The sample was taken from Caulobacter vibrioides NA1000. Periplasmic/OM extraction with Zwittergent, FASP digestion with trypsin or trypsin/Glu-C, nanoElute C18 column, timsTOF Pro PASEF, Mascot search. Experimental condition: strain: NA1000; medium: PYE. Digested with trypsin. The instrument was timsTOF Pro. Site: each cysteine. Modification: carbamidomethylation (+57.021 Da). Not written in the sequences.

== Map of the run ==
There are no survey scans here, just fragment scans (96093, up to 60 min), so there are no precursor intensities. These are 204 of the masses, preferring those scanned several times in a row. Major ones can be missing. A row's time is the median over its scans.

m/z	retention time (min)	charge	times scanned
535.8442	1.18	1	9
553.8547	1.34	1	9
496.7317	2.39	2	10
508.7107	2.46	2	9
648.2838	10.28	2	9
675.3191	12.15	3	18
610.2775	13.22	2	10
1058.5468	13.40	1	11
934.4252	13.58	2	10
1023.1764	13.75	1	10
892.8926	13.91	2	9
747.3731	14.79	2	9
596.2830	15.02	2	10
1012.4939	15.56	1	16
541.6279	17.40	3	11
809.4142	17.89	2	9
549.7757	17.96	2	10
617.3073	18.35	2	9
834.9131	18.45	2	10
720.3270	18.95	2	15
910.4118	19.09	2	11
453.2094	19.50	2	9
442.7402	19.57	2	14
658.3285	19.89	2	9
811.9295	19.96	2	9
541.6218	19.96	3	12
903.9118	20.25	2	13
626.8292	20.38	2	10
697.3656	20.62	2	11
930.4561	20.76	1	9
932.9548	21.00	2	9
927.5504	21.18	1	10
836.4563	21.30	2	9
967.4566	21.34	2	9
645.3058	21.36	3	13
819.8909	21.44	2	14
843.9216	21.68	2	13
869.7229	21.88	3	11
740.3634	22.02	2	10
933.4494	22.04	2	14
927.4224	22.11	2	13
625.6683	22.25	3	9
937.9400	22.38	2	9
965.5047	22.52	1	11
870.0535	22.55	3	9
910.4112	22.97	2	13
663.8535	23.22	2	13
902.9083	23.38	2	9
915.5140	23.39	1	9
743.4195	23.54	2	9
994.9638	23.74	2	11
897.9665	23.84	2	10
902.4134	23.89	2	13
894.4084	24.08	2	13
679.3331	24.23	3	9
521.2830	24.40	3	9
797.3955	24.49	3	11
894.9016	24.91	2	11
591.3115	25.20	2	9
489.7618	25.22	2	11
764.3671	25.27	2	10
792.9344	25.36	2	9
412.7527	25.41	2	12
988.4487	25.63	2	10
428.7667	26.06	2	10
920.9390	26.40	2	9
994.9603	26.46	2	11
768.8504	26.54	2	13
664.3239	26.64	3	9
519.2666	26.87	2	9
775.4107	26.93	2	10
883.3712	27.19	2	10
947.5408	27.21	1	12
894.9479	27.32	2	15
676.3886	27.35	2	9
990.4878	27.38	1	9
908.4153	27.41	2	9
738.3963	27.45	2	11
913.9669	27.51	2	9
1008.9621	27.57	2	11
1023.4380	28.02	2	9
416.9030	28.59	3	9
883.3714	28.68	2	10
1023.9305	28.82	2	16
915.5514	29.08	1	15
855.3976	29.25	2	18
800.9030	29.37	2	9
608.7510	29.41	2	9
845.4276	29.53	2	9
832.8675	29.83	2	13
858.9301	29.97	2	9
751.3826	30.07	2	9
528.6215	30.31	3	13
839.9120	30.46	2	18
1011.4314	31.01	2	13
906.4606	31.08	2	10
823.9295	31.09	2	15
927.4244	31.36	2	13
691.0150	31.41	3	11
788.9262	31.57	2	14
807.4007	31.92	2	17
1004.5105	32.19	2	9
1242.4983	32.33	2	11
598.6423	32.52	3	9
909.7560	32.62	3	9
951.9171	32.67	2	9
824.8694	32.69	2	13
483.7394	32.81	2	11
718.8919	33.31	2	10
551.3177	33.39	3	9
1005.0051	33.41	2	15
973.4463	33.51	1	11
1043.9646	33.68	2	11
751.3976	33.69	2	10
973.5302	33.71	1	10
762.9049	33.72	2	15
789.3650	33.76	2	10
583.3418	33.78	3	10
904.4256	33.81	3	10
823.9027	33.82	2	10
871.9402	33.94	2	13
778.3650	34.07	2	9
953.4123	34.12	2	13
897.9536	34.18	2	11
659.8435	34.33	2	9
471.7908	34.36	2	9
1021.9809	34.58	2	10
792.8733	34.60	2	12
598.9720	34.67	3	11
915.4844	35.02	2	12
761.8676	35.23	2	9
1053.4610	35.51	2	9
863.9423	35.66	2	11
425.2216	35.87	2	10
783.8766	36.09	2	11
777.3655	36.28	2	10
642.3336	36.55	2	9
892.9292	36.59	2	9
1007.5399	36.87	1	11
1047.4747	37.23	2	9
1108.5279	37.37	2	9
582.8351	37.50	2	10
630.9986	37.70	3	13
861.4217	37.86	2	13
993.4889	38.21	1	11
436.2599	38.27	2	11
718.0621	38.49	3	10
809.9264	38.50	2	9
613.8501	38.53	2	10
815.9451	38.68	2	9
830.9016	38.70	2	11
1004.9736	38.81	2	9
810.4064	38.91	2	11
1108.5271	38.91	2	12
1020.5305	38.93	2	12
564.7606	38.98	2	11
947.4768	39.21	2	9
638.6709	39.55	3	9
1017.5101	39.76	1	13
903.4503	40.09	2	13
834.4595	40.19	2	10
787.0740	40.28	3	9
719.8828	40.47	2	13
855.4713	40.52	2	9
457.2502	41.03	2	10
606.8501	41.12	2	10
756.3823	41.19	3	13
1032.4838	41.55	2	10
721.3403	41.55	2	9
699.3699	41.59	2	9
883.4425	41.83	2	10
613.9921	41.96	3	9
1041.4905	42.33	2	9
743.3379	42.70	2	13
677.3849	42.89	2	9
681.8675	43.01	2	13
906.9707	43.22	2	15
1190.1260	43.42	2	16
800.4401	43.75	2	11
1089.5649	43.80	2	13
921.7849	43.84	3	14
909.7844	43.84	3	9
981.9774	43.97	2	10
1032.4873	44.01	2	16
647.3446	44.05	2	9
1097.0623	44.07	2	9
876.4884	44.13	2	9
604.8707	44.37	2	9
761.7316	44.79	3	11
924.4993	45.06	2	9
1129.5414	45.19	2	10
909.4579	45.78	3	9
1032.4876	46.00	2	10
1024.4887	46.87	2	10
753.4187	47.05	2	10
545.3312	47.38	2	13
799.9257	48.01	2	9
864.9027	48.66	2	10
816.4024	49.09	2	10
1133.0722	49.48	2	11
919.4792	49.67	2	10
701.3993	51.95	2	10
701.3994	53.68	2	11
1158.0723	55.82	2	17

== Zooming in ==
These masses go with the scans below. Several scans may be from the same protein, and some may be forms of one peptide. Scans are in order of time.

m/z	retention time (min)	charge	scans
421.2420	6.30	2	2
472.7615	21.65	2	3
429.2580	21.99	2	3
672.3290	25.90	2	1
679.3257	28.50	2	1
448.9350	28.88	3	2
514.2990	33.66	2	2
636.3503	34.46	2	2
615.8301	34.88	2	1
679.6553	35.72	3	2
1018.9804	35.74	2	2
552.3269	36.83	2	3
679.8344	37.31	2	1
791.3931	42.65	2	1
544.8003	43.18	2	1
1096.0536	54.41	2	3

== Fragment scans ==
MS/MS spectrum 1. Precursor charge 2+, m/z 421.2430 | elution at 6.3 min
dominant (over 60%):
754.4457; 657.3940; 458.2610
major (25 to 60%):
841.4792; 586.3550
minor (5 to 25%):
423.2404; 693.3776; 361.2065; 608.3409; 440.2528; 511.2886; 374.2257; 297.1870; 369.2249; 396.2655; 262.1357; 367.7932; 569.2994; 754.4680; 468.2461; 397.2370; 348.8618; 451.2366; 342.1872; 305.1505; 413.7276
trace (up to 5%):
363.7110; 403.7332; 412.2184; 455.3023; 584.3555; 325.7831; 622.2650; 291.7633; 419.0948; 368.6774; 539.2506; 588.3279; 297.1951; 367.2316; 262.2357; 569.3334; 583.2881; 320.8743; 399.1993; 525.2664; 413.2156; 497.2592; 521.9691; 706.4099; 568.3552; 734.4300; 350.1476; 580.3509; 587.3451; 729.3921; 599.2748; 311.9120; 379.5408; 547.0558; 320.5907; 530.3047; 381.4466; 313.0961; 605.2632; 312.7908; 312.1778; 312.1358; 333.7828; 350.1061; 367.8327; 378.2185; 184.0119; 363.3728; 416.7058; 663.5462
Ions assigned: [(262.1357, "y2"), (361.2065, "y3"), (458.2610, "y4"), (586.3550, "y5"), (657.3940, "y6"), (754.4457, "y7"), (580.3509, "b6"), (440.2528, "y4-H2O"), (569.3334, "y5-NH3"), (841.4792, "p"), (608.3409, "int PAKPVD")]
Potential peptides:
- SPAKPVDK - 0.99
Protein: Zinc-dependent metalloprotease, MMP subfamily 2 (CCNA_03467, A0A0H3CF07)

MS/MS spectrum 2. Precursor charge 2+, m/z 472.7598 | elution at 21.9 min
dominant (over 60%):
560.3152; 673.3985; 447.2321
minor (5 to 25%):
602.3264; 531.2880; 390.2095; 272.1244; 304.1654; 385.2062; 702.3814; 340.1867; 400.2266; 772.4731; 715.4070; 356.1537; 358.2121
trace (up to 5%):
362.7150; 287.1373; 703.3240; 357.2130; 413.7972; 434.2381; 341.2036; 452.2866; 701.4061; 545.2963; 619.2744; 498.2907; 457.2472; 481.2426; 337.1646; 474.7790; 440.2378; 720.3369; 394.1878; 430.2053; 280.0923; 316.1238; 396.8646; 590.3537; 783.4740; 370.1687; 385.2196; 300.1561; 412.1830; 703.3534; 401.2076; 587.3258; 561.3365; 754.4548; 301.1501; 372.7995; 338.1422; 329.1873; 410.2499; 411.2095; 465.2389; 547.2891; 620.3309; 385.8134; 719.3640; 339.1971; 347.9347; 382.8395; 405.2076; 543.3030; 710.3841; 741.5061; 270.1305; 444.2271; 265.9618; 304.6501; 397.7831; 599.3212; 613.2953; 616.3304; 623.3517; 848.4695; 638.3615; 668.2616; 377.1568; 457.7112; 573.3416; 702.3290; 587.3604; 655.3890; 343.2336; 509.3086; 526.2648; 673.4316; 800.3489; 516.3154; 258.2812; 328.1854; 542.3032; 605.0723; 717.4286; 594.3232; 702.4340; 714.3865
Ions assigned: [(390.2095, "y3"), (447.2321, "y4"), (560.3152, "y5"), (673.3985, "y6"), (772.4731, "y7"), (272.1244, "b3"), (385.2062, "b4"), (498.2907, "b5"), (430.2053, "y4-NH3"), (542.3032, "y5-H2O"), (655.3890, "y6-H2O"), (754.4548, "y7-H2O"), (357.2130, "a4"), (328.1854, "int DVL")]
Potential peptides:
- GDVLLGSQR - 0.99
Protein: Zinc-dependent metalloprotease, MMP subfamily 2 (CCNA_03467, A0A0H3CF07)

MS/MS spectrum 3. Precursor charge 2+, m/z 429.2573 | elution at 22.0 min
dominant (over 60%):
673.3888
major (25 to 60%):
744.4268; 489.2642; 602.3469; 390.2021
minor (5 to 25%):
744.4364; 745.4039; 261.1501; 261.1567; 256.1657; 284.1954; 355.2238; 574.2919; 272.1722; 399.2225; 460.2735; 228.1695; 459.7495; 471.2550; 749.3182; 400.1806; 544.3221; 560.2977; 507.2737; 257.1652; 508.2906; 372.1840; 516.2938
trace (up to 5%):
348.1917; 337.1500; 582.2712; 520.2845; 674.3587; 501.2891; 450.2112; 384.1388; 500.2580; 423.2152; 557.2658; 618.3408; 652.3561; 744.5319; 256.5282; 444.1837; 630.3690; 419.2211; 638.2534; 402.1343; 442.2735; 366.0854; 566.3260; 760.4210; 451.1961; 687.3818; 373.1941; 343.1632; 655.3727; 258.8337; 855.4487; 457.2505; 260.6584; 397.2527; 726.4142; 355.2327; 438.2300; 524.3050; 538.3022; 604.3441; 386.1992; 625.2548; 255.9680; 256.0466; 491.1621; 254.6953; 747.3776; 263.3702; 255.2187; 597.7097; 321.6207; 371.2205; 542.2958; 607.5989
Ions assigned: [(261.1567, "y3"), (390.2021, "y4"), (489.2642, "y5"), (602.3469, "y6"), (673.3888, "y7"), (744.4268, "y8"), (256.1657, "b3"), (372.1840, "y4-H2O"), (471.2550, "y5-H2O"), (655.3727, "y7-H2O"), (726.4142, "y8-H2O"), (228.1695, "a3"), (284.1954, "int ALV"), (343.1632, "int VEGG"), (355.2327, "int AALV"), (399.2225, "int LVEG")]
Potential peptides:
- LAALVEGGK - 0.99
Protein: Zinc-dependent metalloprotease, MMP subfamily 2 (CCNA_03467, A0A0H3CF07)

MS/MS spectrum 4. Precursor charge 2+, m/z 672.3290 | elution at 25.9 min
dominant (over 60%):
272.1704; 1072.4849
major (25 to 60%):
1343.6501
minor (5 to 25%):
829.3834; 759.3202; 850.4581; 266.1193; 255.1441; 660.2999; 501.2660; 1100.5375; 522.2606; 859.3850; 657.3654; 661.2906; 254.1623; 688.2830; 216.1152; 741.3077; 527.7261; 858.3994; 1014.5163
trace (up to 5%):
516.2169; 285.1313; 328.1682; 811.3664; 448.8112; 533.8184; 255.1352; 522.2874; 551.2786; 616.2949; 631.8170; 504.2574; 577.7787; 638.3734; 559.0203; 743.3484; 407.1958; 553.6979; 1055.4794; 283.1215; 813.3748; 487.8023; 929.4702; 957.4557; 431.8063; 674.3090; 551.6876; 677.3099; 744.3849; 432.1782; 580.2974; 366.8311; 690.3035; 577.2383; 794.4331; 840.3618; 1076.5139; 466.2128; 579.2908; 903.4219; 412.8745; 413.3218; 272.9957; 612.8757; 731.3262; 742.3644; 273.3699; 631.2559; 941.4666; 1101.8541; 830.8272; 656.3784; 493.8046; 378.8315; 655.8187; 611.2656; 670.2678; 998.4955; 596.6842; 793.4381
Ions assigned: [(272.1704, "y2"), (656.3784, "y6"), (793.4381, "y7"), (850.4581, "y8"), (1100.5375, "y10"), (688.2830, "b6"), (759.3202, "b7"), (858.3994, "b8"), (957.4557, "b9"), (1072.4849, "b10"), (254.1623, "y2-H2O"), (255.1441, "y2-NH3"), (638.3734, "y6-H2O"), (670.2678, "b6-H2O"), (741.3077, "b7-H2O"), (216.1152, "a2"), (731.3262, "a7"), (1343.6501, "p")]
Potential peptides:
- GWSYGHAVVDPR - 0.99
Protein: Zinc-dependent metalloprotease, MMP subfamily 2 (CCNA_03467, A0A0H3CF07)

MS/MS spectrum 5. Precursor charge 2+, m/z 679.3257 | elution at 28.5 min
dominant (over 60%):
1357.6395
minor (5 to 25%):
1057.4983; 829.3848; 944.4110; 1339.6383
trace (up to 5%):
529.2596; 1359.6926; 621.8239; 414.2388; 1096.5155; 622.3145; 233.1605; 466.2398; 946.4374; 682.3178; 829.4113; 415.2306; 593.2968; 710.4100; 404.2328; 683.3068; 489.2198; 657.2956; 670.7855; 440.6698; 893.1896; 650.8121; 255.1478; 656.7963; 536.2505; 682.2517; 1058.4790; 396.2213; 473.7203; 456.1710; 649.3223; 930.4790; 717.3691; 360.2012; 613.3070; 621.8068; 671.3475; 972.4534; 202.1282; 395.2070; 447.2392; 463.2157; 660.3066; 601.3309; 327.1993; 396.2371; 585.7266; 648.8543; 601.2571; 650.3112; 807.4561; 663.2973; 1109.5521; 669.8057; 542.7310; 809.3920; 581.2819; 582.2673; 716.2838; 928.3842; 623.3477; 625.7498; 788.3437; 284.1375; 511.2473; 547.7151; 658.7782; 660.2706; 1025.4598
Ions assigned: [(395.2070, "y3"), (466.2398, "y4"), (682.3178, "y6"), (829.3848, "y7"), (944.4110, "y8"), (1057.4983, "y9"), (593.2968, "y10^2+"), (621.8068, "y11^2+"), (414.2388, "b4"), (529.2596, "b5"), (613.3070, "y11-NH3^2+"), (396.2213, "b4-H2O"), (511.2473, "b5-H2O"), (473.7203, "b9-NH3^2+"), (1357.6395, "p")]
Potential peptides:
- DGKLDFTDAYGR - 0.99
Protein: Zinc-dependent metalloprotease, MMP subfamily 2 (CCNA_03467, A0A0H3CF07)

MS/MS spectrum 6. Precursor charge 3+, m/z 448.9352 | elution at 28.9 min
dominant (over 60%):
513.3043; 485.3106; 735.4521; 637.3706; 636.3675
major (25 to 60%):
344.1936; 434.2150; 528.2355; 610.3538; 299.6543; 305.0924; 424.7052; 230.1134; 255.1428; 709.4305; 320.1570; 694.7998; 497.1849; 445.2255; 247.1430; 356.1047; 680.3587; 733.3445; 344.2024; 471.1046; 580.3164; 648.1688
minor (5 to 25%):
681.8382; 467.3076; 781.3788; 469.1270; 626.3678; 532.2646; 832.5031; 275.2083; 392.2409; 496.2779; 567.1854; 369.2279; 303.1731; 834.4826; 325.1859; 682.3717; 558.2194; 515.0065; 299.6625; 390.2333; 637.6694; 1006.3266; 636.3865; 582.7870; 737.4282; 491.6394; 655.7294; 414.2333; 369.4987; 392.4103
Ions assigned: [(275.2083, "y2"), (390.2333, "y3"), (636.3675, "y5"), (735.4521, "y6"), (832.5031, "y7"), (414.2333, "b4"), (513.3043, "b5"), (610.3538, "b6"), (709.4305, "b7"), (496.2779, "b5-NH3"), (485.3106, "a5")]
Potential peptides:
- KDGLVPVFVDKK - 0.99
Protein: Zinc-dependent metalloprotease, MMP subfamily 2 (CCNA_03467, A0A0H3CF07)

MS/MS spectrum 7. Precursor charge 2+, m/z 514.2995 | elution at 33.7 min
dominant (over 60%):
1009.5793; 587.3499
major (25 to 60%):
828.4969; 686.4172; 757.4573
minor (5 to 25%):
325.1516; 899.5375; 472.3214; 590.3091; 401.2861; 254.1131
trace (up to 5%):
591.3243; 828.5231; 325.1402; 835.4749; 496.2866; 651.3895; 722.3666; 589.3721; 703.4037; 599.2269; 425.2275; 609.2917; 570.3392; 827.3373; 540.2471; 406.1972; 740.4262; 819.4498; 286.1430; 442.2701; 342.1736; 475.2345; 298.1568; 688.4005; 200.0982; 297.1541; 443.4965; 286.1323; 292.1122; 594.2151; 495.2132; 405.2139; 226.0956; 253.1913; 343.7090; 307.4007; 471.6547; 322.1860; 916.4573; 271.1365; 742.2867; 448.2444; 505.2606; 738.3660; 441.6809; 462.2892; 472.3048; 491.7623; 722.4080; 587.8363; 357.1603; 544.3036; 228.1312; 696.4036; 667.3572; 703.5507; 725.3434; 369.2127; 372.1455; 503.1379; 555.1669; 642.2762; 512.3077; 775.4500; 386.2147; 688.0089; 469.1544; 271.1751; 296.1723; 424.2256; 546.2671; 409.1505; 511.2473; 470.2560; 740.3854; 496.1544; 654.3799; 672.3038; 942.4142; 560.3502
Ions assigned: [(401.2861, "y3"), (472.3214, "y4"), (587.3499, "y5"), (686.4172, "y6"), (343.7090, "y6^2+"), (757.4573, "y7"), (828.4969, "y8"), (899.5375, "y9"), (271.1365, "b3"), (342.1736, "b4"), (740.3854, "b8"), (271.1751, "y2-NH3"), (740.4262, "y7-NH3"), (254.1131, "b3-NH3"), (325.1516, "b4-NH3"), (424.2256, "b5-NH3"), (609.2917, "b7-H2O"), (835.4749, "b9-H2O")]
Potential peptides:
- QAAAVDALLR - 0.99
Protein: Zinc-dependent metalloprotease, MMP subfamily 2 (CCNA_03467, A0A0H3CF07)

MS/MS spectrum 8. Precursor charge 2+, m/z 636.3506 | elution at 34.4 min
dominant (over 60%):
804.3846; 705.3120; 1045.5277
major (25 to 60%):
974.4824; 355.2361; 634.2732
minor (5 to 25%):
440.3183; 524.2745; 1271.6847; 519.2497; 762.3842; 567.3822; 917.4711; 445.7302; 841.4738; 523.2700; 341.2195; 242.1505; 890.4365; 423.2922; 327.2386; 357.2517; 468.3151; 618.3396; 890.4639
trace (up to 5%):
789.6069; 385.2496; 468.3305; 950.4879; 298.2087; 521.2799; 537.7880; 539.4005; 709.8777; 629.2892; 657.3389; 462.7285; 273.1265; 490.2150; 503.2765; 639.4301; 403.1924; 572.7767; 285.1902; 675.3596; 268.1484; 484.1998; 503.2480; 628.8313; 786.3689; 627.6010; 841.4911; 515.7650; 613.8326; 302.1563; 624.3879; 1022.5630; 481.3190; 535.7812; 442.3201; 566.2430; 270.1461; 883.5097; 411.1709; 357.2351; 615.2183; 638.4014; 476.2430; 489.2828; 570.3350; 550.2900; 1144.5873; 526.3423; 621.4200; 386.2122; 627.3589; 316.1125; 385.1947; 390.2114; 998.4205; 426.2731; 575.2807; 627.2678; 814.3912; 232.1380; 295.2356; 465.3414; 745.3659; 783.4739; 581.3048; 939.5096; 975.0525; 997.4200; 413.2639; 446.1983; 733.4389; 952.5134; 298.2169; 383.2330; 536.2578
Ions assigned: [(232.1380, "y2"), (390.2114, "y4"), (519.2497, "y5"), (634.2732, "y6"), (705.3120, "y7"), (804.3846, "y8"), (917.4711, "y9"), (974.4824, "y10"), (1045.5277, "y11"), (523.2700, "y11^2+"), (298.2087, "b3"), (355.2361, "b4"), (468.3151, "b5"), (567.3822, "b6"), (786.3689, "y8-H2O"), (1022.5630, "b11-H2O"), (327.2386, "a4"), (440.3183, "a5"), (1271.6847, "p"), (242.1505, "int LAG"), (316.1125, "int ADE"), (341.2195, "int AGIV")]
Potential peptides:
- LLAGIVADETGGR - 0.99
Protein: Zinc-dependent metalloprotease, MMP subfamily 2 (CCNA_03467, A0A0H3CF07)

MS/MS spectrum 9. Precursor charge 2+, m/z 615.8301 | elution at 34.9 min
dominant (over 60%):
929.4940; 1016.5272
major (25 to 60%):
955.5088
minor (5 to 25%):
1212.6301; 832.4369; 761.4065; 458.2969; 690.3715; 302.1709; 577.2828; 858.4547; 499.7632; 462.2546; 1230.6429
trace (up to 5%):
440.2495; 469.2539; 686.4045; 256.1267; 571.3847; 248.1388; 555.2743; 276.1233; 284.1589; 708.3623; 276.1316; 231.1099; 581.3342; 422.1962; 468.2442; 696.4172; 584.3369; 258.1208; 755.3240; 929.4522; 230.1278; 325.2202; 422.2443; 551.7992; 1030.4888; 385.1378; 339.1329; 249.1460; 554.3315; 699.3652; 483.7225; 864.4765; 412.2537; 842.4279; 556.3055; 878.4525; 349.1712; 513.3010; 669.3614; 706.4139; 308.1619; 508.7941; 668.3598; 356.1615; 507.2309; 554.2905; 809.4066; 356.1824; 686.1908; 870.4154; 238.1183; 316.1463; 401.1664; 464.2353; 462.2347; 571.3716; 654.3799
Ions assigned: [(349.1712, "y3"), (462.2546, "y4"), (577.2828, "y5"), (690.3715, "y6"), (761.4065, "y7"), (832.4369, "y8"), (929.4940, "y9"), (1016.5272, "y10"), (302.1709, "b3"), (654.3799, "b7"), (499.7632, "y10-H2O^2+"), (556.3055, "y11-H2O^2+"), (284.1589, "b3-H2O"), (864.4765, "b9-H2O"), (238.1183, "int SPA-H2O"), (256.1267, "int SPA"), (468.2442, "int PAALD")]
Potential peptides:
- TLSPAALDLSDK - 0.99
Protein: Zinc-dependent metalloprotease, MMP subfamily 2 (CCNA_03467, A0A0H3CF07)

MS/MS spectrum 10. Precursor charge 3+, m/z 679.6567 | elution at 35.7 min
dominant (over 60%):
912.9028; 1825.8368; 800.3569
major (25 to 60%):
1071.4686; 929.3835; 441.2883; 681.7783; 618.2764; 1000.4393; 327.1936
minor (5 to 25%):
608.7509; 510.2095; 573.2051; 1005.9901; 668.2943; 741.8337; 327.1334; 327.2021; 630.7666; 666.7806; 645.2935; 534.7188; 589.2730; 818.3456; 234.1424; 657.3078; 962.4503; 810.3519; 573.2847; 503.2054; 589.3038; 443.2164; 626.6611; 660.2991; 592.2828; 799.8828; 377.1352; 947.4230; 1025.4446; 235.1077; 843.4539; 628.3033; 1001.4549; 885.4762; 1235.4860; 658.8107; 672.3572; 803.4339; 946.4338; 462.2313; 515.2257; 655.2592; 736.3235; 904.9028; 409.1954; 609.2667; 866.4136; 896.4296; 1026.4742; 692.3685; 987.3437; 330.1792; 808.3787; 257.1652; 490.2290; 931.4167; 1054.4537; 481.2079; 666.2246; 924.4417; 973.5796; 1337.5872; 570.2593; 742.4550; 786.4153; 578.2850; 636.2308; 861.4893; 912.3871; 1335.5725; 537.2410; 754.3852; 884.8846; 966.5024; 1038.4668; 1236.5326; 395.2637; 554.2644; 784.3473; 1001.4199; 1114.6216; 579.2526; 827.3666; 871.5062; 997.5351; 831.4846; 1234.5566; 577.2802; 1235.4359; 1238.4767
Ions assigned: [(234.1424, "y2"), (628.3033, "y6"), (800.3569, "y8"), (929.3835, "y9"), (1000.4393, "y10"), (1071.4686, "y11"), (1234.5566, "y12"), (1335.5725, "y13"), (668.2943, "y13^2+"), (741.8337, "y14^2+"), (912.9028, "y18^2+"), (962.4503, "y19^2+"), (327.2021, "b4"), (803.4339, "b8"), (966.5024, "b9"), (554.2644, "y5-NH3"), (912.3871, "y9-NH3"), (1054.4537, "y11-NH3"), (609.2667, "y12-NH3^2+")]
Potential peptides:
- LVGGIDFTYAAEGDGHEASK - 0.99
Protein: Zinc-dependent metalloprotease, MMP subfamily 2 (CCNA_03467, A0A0H3CF07)

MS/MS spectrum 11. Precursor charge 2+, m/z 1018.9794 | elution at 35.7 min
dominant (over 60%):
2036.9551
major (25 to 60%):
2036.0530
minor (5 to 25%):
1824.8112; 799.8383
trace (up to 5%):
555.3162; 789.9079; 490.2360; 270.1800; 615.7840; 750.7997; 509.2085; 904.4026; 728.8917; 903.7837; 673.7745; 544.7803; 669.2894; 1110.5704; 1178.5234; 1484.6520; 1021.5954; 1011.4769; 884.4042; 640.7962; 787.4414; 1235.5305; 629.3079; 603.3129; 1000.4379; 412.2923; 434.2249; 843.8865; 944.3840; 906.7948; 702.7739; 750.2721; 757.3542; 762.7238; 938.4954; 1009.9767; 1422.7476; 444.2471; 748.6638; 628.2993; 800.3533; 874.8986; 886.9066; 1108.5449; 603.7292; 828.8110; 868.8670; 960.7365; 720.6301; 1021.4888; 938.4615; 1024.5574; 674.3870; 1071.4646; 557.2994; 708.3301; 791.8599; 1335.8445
The same neutral mass as scan 10, in a different charge state and at about the same time. Recurring here: that scan's y6, y8, y10 and y11.
Ions assigned: [(434.2249, "y4"), (628.2993, "y6"), (800.3533, "y8"), (1000.4379, "y10"), (1071.4646, "y11"), (884.4042, "y17^2+"), (1824.8112, "y18"), (270.1800, "b3"), (555.3162, "b6"), (904.4026, "y18-NH3^2+"), (1009.9767, "p-H2O^2+"), (2036.9551, "p")]
Potential peptides:
- LVGGIDFTYAAEGDGHEASK - 0.90
Protein: Zinc-dependent metalloprotease, MMP subfamily 2 (CCNA_03467, A0A0H3CF07)

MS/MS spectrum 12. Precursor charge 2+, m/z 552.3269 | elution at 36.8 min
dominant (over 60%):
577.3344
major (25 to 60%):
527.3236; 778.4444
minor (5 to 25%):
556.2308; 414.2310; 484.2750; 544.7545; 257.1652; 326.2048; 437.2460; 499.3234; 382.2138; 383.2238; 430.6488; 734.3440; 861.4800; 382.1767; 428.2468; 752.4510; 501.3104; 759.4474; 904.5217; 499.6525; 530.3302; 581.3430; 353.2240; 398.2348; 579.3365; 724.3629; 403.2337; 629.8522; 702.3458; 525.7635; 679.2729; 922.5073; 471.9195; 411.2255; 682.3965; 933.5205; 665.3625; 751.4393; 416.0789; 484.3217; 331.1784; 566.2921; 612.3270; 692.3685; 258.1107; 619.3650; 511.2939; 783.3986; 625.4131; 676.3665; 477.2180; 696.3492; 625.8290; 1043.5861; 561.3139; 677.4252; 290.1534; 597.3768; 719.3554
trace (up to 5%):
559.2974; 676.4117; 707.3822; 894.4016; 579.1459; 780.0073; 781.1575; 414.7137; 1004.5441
Ions assigned: [(326.2048, "y3"), (383.2238, "y4"), (577.3344, "y6"), (904.5217, "y9"), (414.2310, "b4"), (527.3236, "b5"), (778.4444, "b8"), (499.3234, "a5")]
Potential peptides:
- AKVDIPPGPPI - 0.98
Protein: Zinc-dependent metalloprotease, MMP subfamily 2 (CCNA_03467, A0A0H3CF07)

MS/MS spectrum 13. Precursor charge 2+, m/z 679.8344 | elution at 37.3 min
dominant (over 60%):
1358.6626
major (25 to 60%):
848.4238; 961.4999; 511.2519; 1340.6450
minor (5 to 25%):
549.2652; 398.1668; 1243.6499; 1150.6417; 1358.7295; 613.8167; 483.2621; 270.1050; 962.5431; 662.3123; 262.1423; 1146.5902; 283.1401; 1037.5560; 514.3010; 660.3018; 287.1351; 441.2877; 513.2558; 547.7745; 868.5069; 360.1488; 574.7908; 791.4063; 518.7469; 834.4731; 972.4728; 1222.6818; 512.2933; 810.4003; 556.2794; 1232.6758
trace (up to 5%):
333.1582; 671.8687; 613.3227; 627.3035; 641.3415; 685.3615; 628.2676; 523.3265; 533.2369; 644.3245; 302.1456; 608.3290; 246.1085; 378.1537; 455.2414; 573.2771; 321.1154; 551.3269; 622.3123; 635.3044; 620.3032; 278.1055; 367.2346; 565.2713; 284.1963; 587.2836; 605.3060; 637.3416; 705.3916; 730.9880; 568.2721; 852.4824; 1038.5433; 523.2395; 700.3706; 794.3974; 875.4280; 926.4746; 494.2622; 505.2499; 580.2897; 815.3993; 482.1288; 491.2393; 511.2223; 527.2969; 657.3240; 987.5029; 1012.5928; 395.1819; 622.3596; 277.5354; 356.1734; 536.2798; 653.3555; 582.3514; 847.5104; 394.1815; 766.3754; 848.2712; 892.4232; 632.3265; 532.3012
Ions assigned: [(262.1423, "y2"), (549.2652, "y5"), (791.4063, "y7"), (848.4238, "y8"), (961.4999, "y9"), (1146.5902, "y11"), (1243.6499, "y12"), (622.3123, "y12^2+"), (270.1050, "b3"), (398.1668, "b4"), (511.2519, "b5"), (568.2721, "b6"), (810.4003, "b8"), (660.3018, "y6-H2O"), (536.2798, "y10-H2O^2+"), (565.2713, "y11-NH3^2+"), (613.3227, "y12-H2O^2+"), (613.8167, "y12-NH3^2+"), (1358.6626, "p"), (283.1401, "int PGQ"), (284.1963, "int LGL")]
Potential peptides:
- DPGQLGLEGVMDK - 0.99
Protein: Zinc-dependent metalloprotease, MMP subfamily 2 (CCNA_03467, A0A0H3CF07)

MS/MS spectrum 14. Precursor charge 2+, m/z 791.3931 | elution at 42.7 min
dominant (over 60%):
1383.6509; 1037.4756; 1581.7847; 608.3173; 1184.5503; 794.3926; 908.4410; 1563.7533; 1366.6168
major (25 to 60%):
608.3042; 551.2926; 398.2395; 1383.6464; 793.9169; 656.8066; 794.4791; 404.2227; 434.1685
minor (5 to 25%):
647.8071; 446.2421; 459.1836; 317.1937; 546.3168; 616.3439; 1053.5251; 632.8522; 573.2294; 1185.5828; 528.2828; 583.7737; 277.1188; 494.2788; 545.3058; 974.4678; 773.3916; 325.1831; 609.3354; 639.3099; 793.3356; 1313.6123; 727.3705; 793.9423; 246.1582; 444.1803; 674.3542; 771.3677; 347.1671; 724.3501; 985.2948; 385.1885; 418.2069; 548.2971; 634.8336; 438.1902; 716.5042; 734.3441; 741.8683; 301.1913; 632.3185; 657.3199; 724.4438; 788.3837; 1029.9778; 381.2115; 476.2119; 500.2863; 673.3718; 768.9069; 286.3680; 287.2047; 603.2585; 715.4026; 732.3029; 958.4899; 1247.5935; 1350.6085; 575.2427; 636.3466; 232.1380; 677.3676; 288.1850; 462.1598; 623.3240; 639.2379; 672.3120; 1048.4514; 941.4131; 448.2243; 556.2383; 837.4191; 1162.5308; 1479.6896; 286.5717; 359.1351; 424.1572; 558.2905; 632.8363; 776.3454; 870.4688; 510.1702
Ions assigned: [(246.1582, "y2"), (317.1937, "y3"), (404.2227, "y4"), (551.2926, "y5"), (608.3173, "y6"), (794.3926, "y7"), (908.4410, "y8"), (1037.4756, "y9"), (1184.5503, "y10"), (656.8066, "y11^2+"), (1383.6464, "y12"), (741.8683, "y13^2+"), (398.2395, "b4"), (545.3058, "b5"), (674.3542, "b6"), (788.3837, "b7"), (974.4678, "b8"), (583.7737, "y10-H2O^2+"), (647.8071, "y11-H2O^2+"), (1366.6168, "y12-NH3"), (381.2115, "b4-NH3"), (528.2828, "b5-NH3"), (657.3199, "b6-NH3"), (771.3677, "b7-NH3"), (1247.5935, "b11-H2O"), (1581.7847, "p"), (277.1188, "int FE"), (446.2421, "int VAQF"), (476.2119, "int AQFE")]
Potential peptides:
- VVAQFENWGFSAAR - 0.99
Protein: Zinc-dependent metalloprotease, MMP subfamily 2 (CCNA_03467, A0A0H3CF07)

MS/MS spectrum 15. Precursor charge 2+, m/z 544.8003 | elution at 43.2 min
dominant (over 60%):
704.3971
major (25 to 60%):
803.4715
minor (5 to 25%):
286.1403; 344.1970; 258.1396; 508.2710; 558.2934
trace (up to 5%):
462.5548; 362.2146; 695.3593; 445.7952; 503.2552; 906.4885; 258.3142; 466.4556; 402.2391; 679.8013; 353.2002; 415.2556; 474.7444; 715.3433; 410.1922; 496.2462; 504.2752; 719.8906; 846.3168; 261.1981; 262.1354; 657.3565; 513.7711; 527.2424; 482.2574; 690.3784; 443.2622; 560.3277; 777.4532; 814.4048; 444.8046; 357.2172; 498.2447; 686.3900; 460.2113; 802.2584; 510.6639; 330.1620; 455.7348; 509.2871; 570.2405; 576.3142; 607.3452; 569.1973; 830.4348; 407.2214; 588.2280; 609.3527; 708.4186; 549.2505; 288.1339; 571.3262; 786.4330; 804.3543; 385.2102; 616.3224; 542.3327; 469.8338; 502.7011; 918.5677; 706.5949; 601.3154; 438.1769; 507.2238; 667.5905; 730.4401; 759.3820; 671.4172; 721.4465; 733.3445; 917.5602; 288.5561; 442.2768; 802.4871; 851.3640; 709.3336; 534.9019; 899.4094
Ions assigned: [(262.1354, "y2"), (508.2710, "y4"), (607.3452, "y5"), (704.3971, "y6"), (803.4715, "y7"), (402.2391, "y7^2+"), (286.1403, "b3"), (385.2102, "b4"), (482.2574, "b5"), (686.3900, "y6-H2O"), (786.4330, "y7-NH3"), (344.1970, "int PVF"), (443.2622, "int VPVF"), (558.2934, "int PVFVD")]
Potential peptides:
- DGLVPVFVDK - 0.98
Protein: Zinc-dependent metalloprotease, MMP subfamily 2 (CCNA_03467, A0A0H3CF07)

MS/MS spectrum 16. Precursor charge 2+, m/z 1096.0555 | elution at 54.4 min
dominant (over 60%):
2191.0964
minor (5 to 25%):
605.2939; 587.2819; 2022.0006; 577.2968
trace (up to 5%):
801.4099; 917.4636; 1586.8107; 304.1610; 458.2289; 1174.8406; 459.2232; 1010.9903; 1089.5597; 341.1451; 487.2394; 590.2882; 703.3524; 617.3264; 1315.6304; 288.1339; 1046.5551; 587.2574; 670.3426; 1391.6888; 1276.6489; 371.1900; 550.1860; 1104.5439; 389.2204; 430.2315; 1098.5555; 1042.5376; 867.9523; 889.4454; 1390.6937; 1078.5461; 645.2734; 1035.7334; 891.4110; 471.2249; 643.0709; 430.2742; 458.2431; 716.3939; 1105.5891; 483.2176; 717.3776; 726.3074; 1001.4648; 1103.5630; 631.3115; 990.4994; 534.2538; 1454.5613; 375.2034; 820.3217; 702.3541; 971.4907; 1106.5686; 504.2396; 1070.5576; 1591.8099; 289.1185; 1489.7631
Ions assigned: [(304.1610, "y2"), (375.2034, "y3"), (504.2396, "y4"), (617.3264, "y5"), (716.3939, "y6"), (917.4636, "y8"), (1103.5630, "y9"), (1390.6937, "y12"), (1489.7631, "y13"), (1586.8107, "y14"), (1010.9903, "y18^2+"), (371.1900, "b4"), (458.2289, "b5"), (605.2939, "b6"), (702.3541, "b7"), (801.4099, "b8"), (587.2819, "b6-H2O"), (971.4907, "b10-H2O"), (1070.5576, "b11-H2O"), (430.2315, "a5"), (577.2968, "a6"), (2191.0964, "p"), (1391.6888, "y12 isotope")]
Potential peptides:
- AVAESFPVSTVWSNVIEAER - 0.99
Protein: Zinc-dependent metalloprotease, MMP subfamily 2 (CCNA_03467, A0A0H3CF07)

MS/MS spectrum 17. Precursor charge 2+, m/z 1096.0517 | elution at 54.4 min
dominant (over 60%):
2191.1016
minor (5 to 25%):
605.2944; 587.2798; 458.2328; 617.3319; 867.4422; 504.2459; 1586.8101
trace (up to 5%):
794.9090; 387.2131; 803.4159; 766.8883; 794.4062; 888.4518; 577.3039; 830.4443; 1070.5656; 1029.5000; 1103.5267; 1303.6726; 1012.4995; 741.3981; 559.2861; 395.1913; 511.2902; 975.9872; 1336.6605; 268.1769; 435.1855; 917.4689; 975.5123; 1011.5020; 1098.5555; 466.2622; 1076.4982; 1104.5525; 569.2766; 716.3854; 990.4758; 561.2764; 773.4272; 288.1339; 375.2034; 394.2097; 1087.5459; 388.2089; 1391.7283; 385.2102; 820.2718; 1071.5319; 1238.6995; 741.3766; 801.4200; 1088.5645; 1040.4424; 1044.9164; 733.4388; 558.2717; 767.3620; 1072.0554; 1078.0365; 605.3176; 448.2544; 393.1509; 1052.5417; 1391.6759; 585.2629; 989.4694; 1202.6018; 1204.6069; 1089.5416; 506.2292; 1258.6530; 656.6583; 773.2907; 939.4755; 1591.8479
The same precursor as scan 16 and at about the same time. Recurring here: scan 16's b6, b8, y3, y4, y5, y6, y8 and y14.
Ions assigned: [(375.2034, "y3"), (504.2459, "y4"), (617.3319, "y5"), (716.3854, "y6"), (830.4443, "y7"), (917.4689, "y8"), (1103.5267, "y9"), (1202.6018, "y10"), (1303.6726, "y11"), (1586.8101, "y14"), (867.4422, "y15^2+"), (458.2328, "b5"), (605.2944, "b6"), (801.4200, "b8"), (888.4518, "b9"), (1088.5645, "b11"), (587.2798, "b6-H2O"), (1070.5656, "b11-H2O"), (577.3039, "a6"), (773.4272, "a8"), (1087.5459, "p-NH3^2+"), (2191.1016, "p"), (385.2102, "int PVST")]
Potential peptides:
- AVAESFPVSTVWSNVIEAER - 0.99
Protein: Zinc-dependent metalloprotease, MMP subfamily 2 (CCNA_03467, A0A0H3CF07)

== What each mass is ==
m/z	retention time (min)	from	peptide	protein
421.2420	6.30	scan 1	SPAKPVDK	Zinc-dependent metalloprotease, MMP subfamily 2 (A0A0H3CF07)
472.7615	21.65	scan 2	GDVLLGSQR	Zinc-dependent metalloprotease, MMP subfamily 2 (A0A0H3CF07)
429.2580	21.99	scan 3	LAALVEGGK	Zinc-dependent metalloprotease, MMP subfamily 2 (A0A0H3CF07)
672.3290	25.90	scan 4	GWSYGHAVVDPR	Zinc-dependent metalloprotease, MMP subfamily 2 (A0A0H3CF07)
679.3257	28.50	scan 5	DGKLDFTDAYGR	Zinc-dependent metalloprotease, MMP subfamily 2 (A0A0H3CF07)
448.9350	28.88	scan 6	KDGLVPVFVDKK	Zinc-dependent metalloprotease, MMP subfamily 2 (A0A0H3CF07)
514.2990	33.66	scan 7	QAAAVDALLR	Zinc-dependent metalloprotease, MMP subfamily 2 (A0A0H3CF07)
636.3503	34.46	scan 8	LLAGIVADETGGR	Zinc-dependent metalloprotease, MMP subfamily 2 (A0A0H3CF07)
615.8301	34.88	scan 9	TLSPAALDLSDK	Zinc-dependent metalloprotease, MMP subfamily 2 (A0A0H3CF07)
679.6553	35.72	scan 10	LVGGIDFTYAAEGDGHEASK	Zinc-dependent metalloprotease, MMP subfamily 2 (A0A0H3CF07)
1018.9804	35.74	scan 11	LVGGIDFTYAAEGDGHEASK	Zinc-dependent metalloprotease, MMP subfamily 2 (A0A0H3CF07)
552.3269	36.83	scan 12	AKVDIPPGPPI	Zinc-dependent metalloprotease, MMP subfamily 2 (A0A0H3CF07)
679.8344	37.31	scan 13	DPGQLGLEGVMDK	Zinc-dependent metalloprotease, MMP subfamily 2 (A0A0H3CF07)
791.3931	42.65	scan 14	VVAQFENWGFSAAR	Zinc-dependent metalloprotease, MMP subfamily 2 (A0A0H3CF07)
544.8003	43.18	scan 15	DGLVPVFVDK	Zinc-dependent metalloprotease, MMP subfamily 2 (A0A0H3CF07)
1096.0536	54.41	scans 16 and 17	AVAESFPVSTVWSNVIEAER	Zinc-dependent metalloprotease, MMP subfamily 2 (A0A0H3CF07)

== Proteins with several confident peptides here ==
- Scans 1, 2, 3, 4, 5, 6, 7, 8, 9, 10, 11, 12, 13, 14, 15, 16 and 17: 15 peptides of Zinc-dependent metalloprotease, MMP subfamily 2 (CCNA_03467, A0A0H3CF07). These scans cover residues 28-35, 46-57, 114-127, 135-154, 367-378, 385-393, 467-478, 597-616, 623-644, 705-717 and 790-822 of its 834 residues.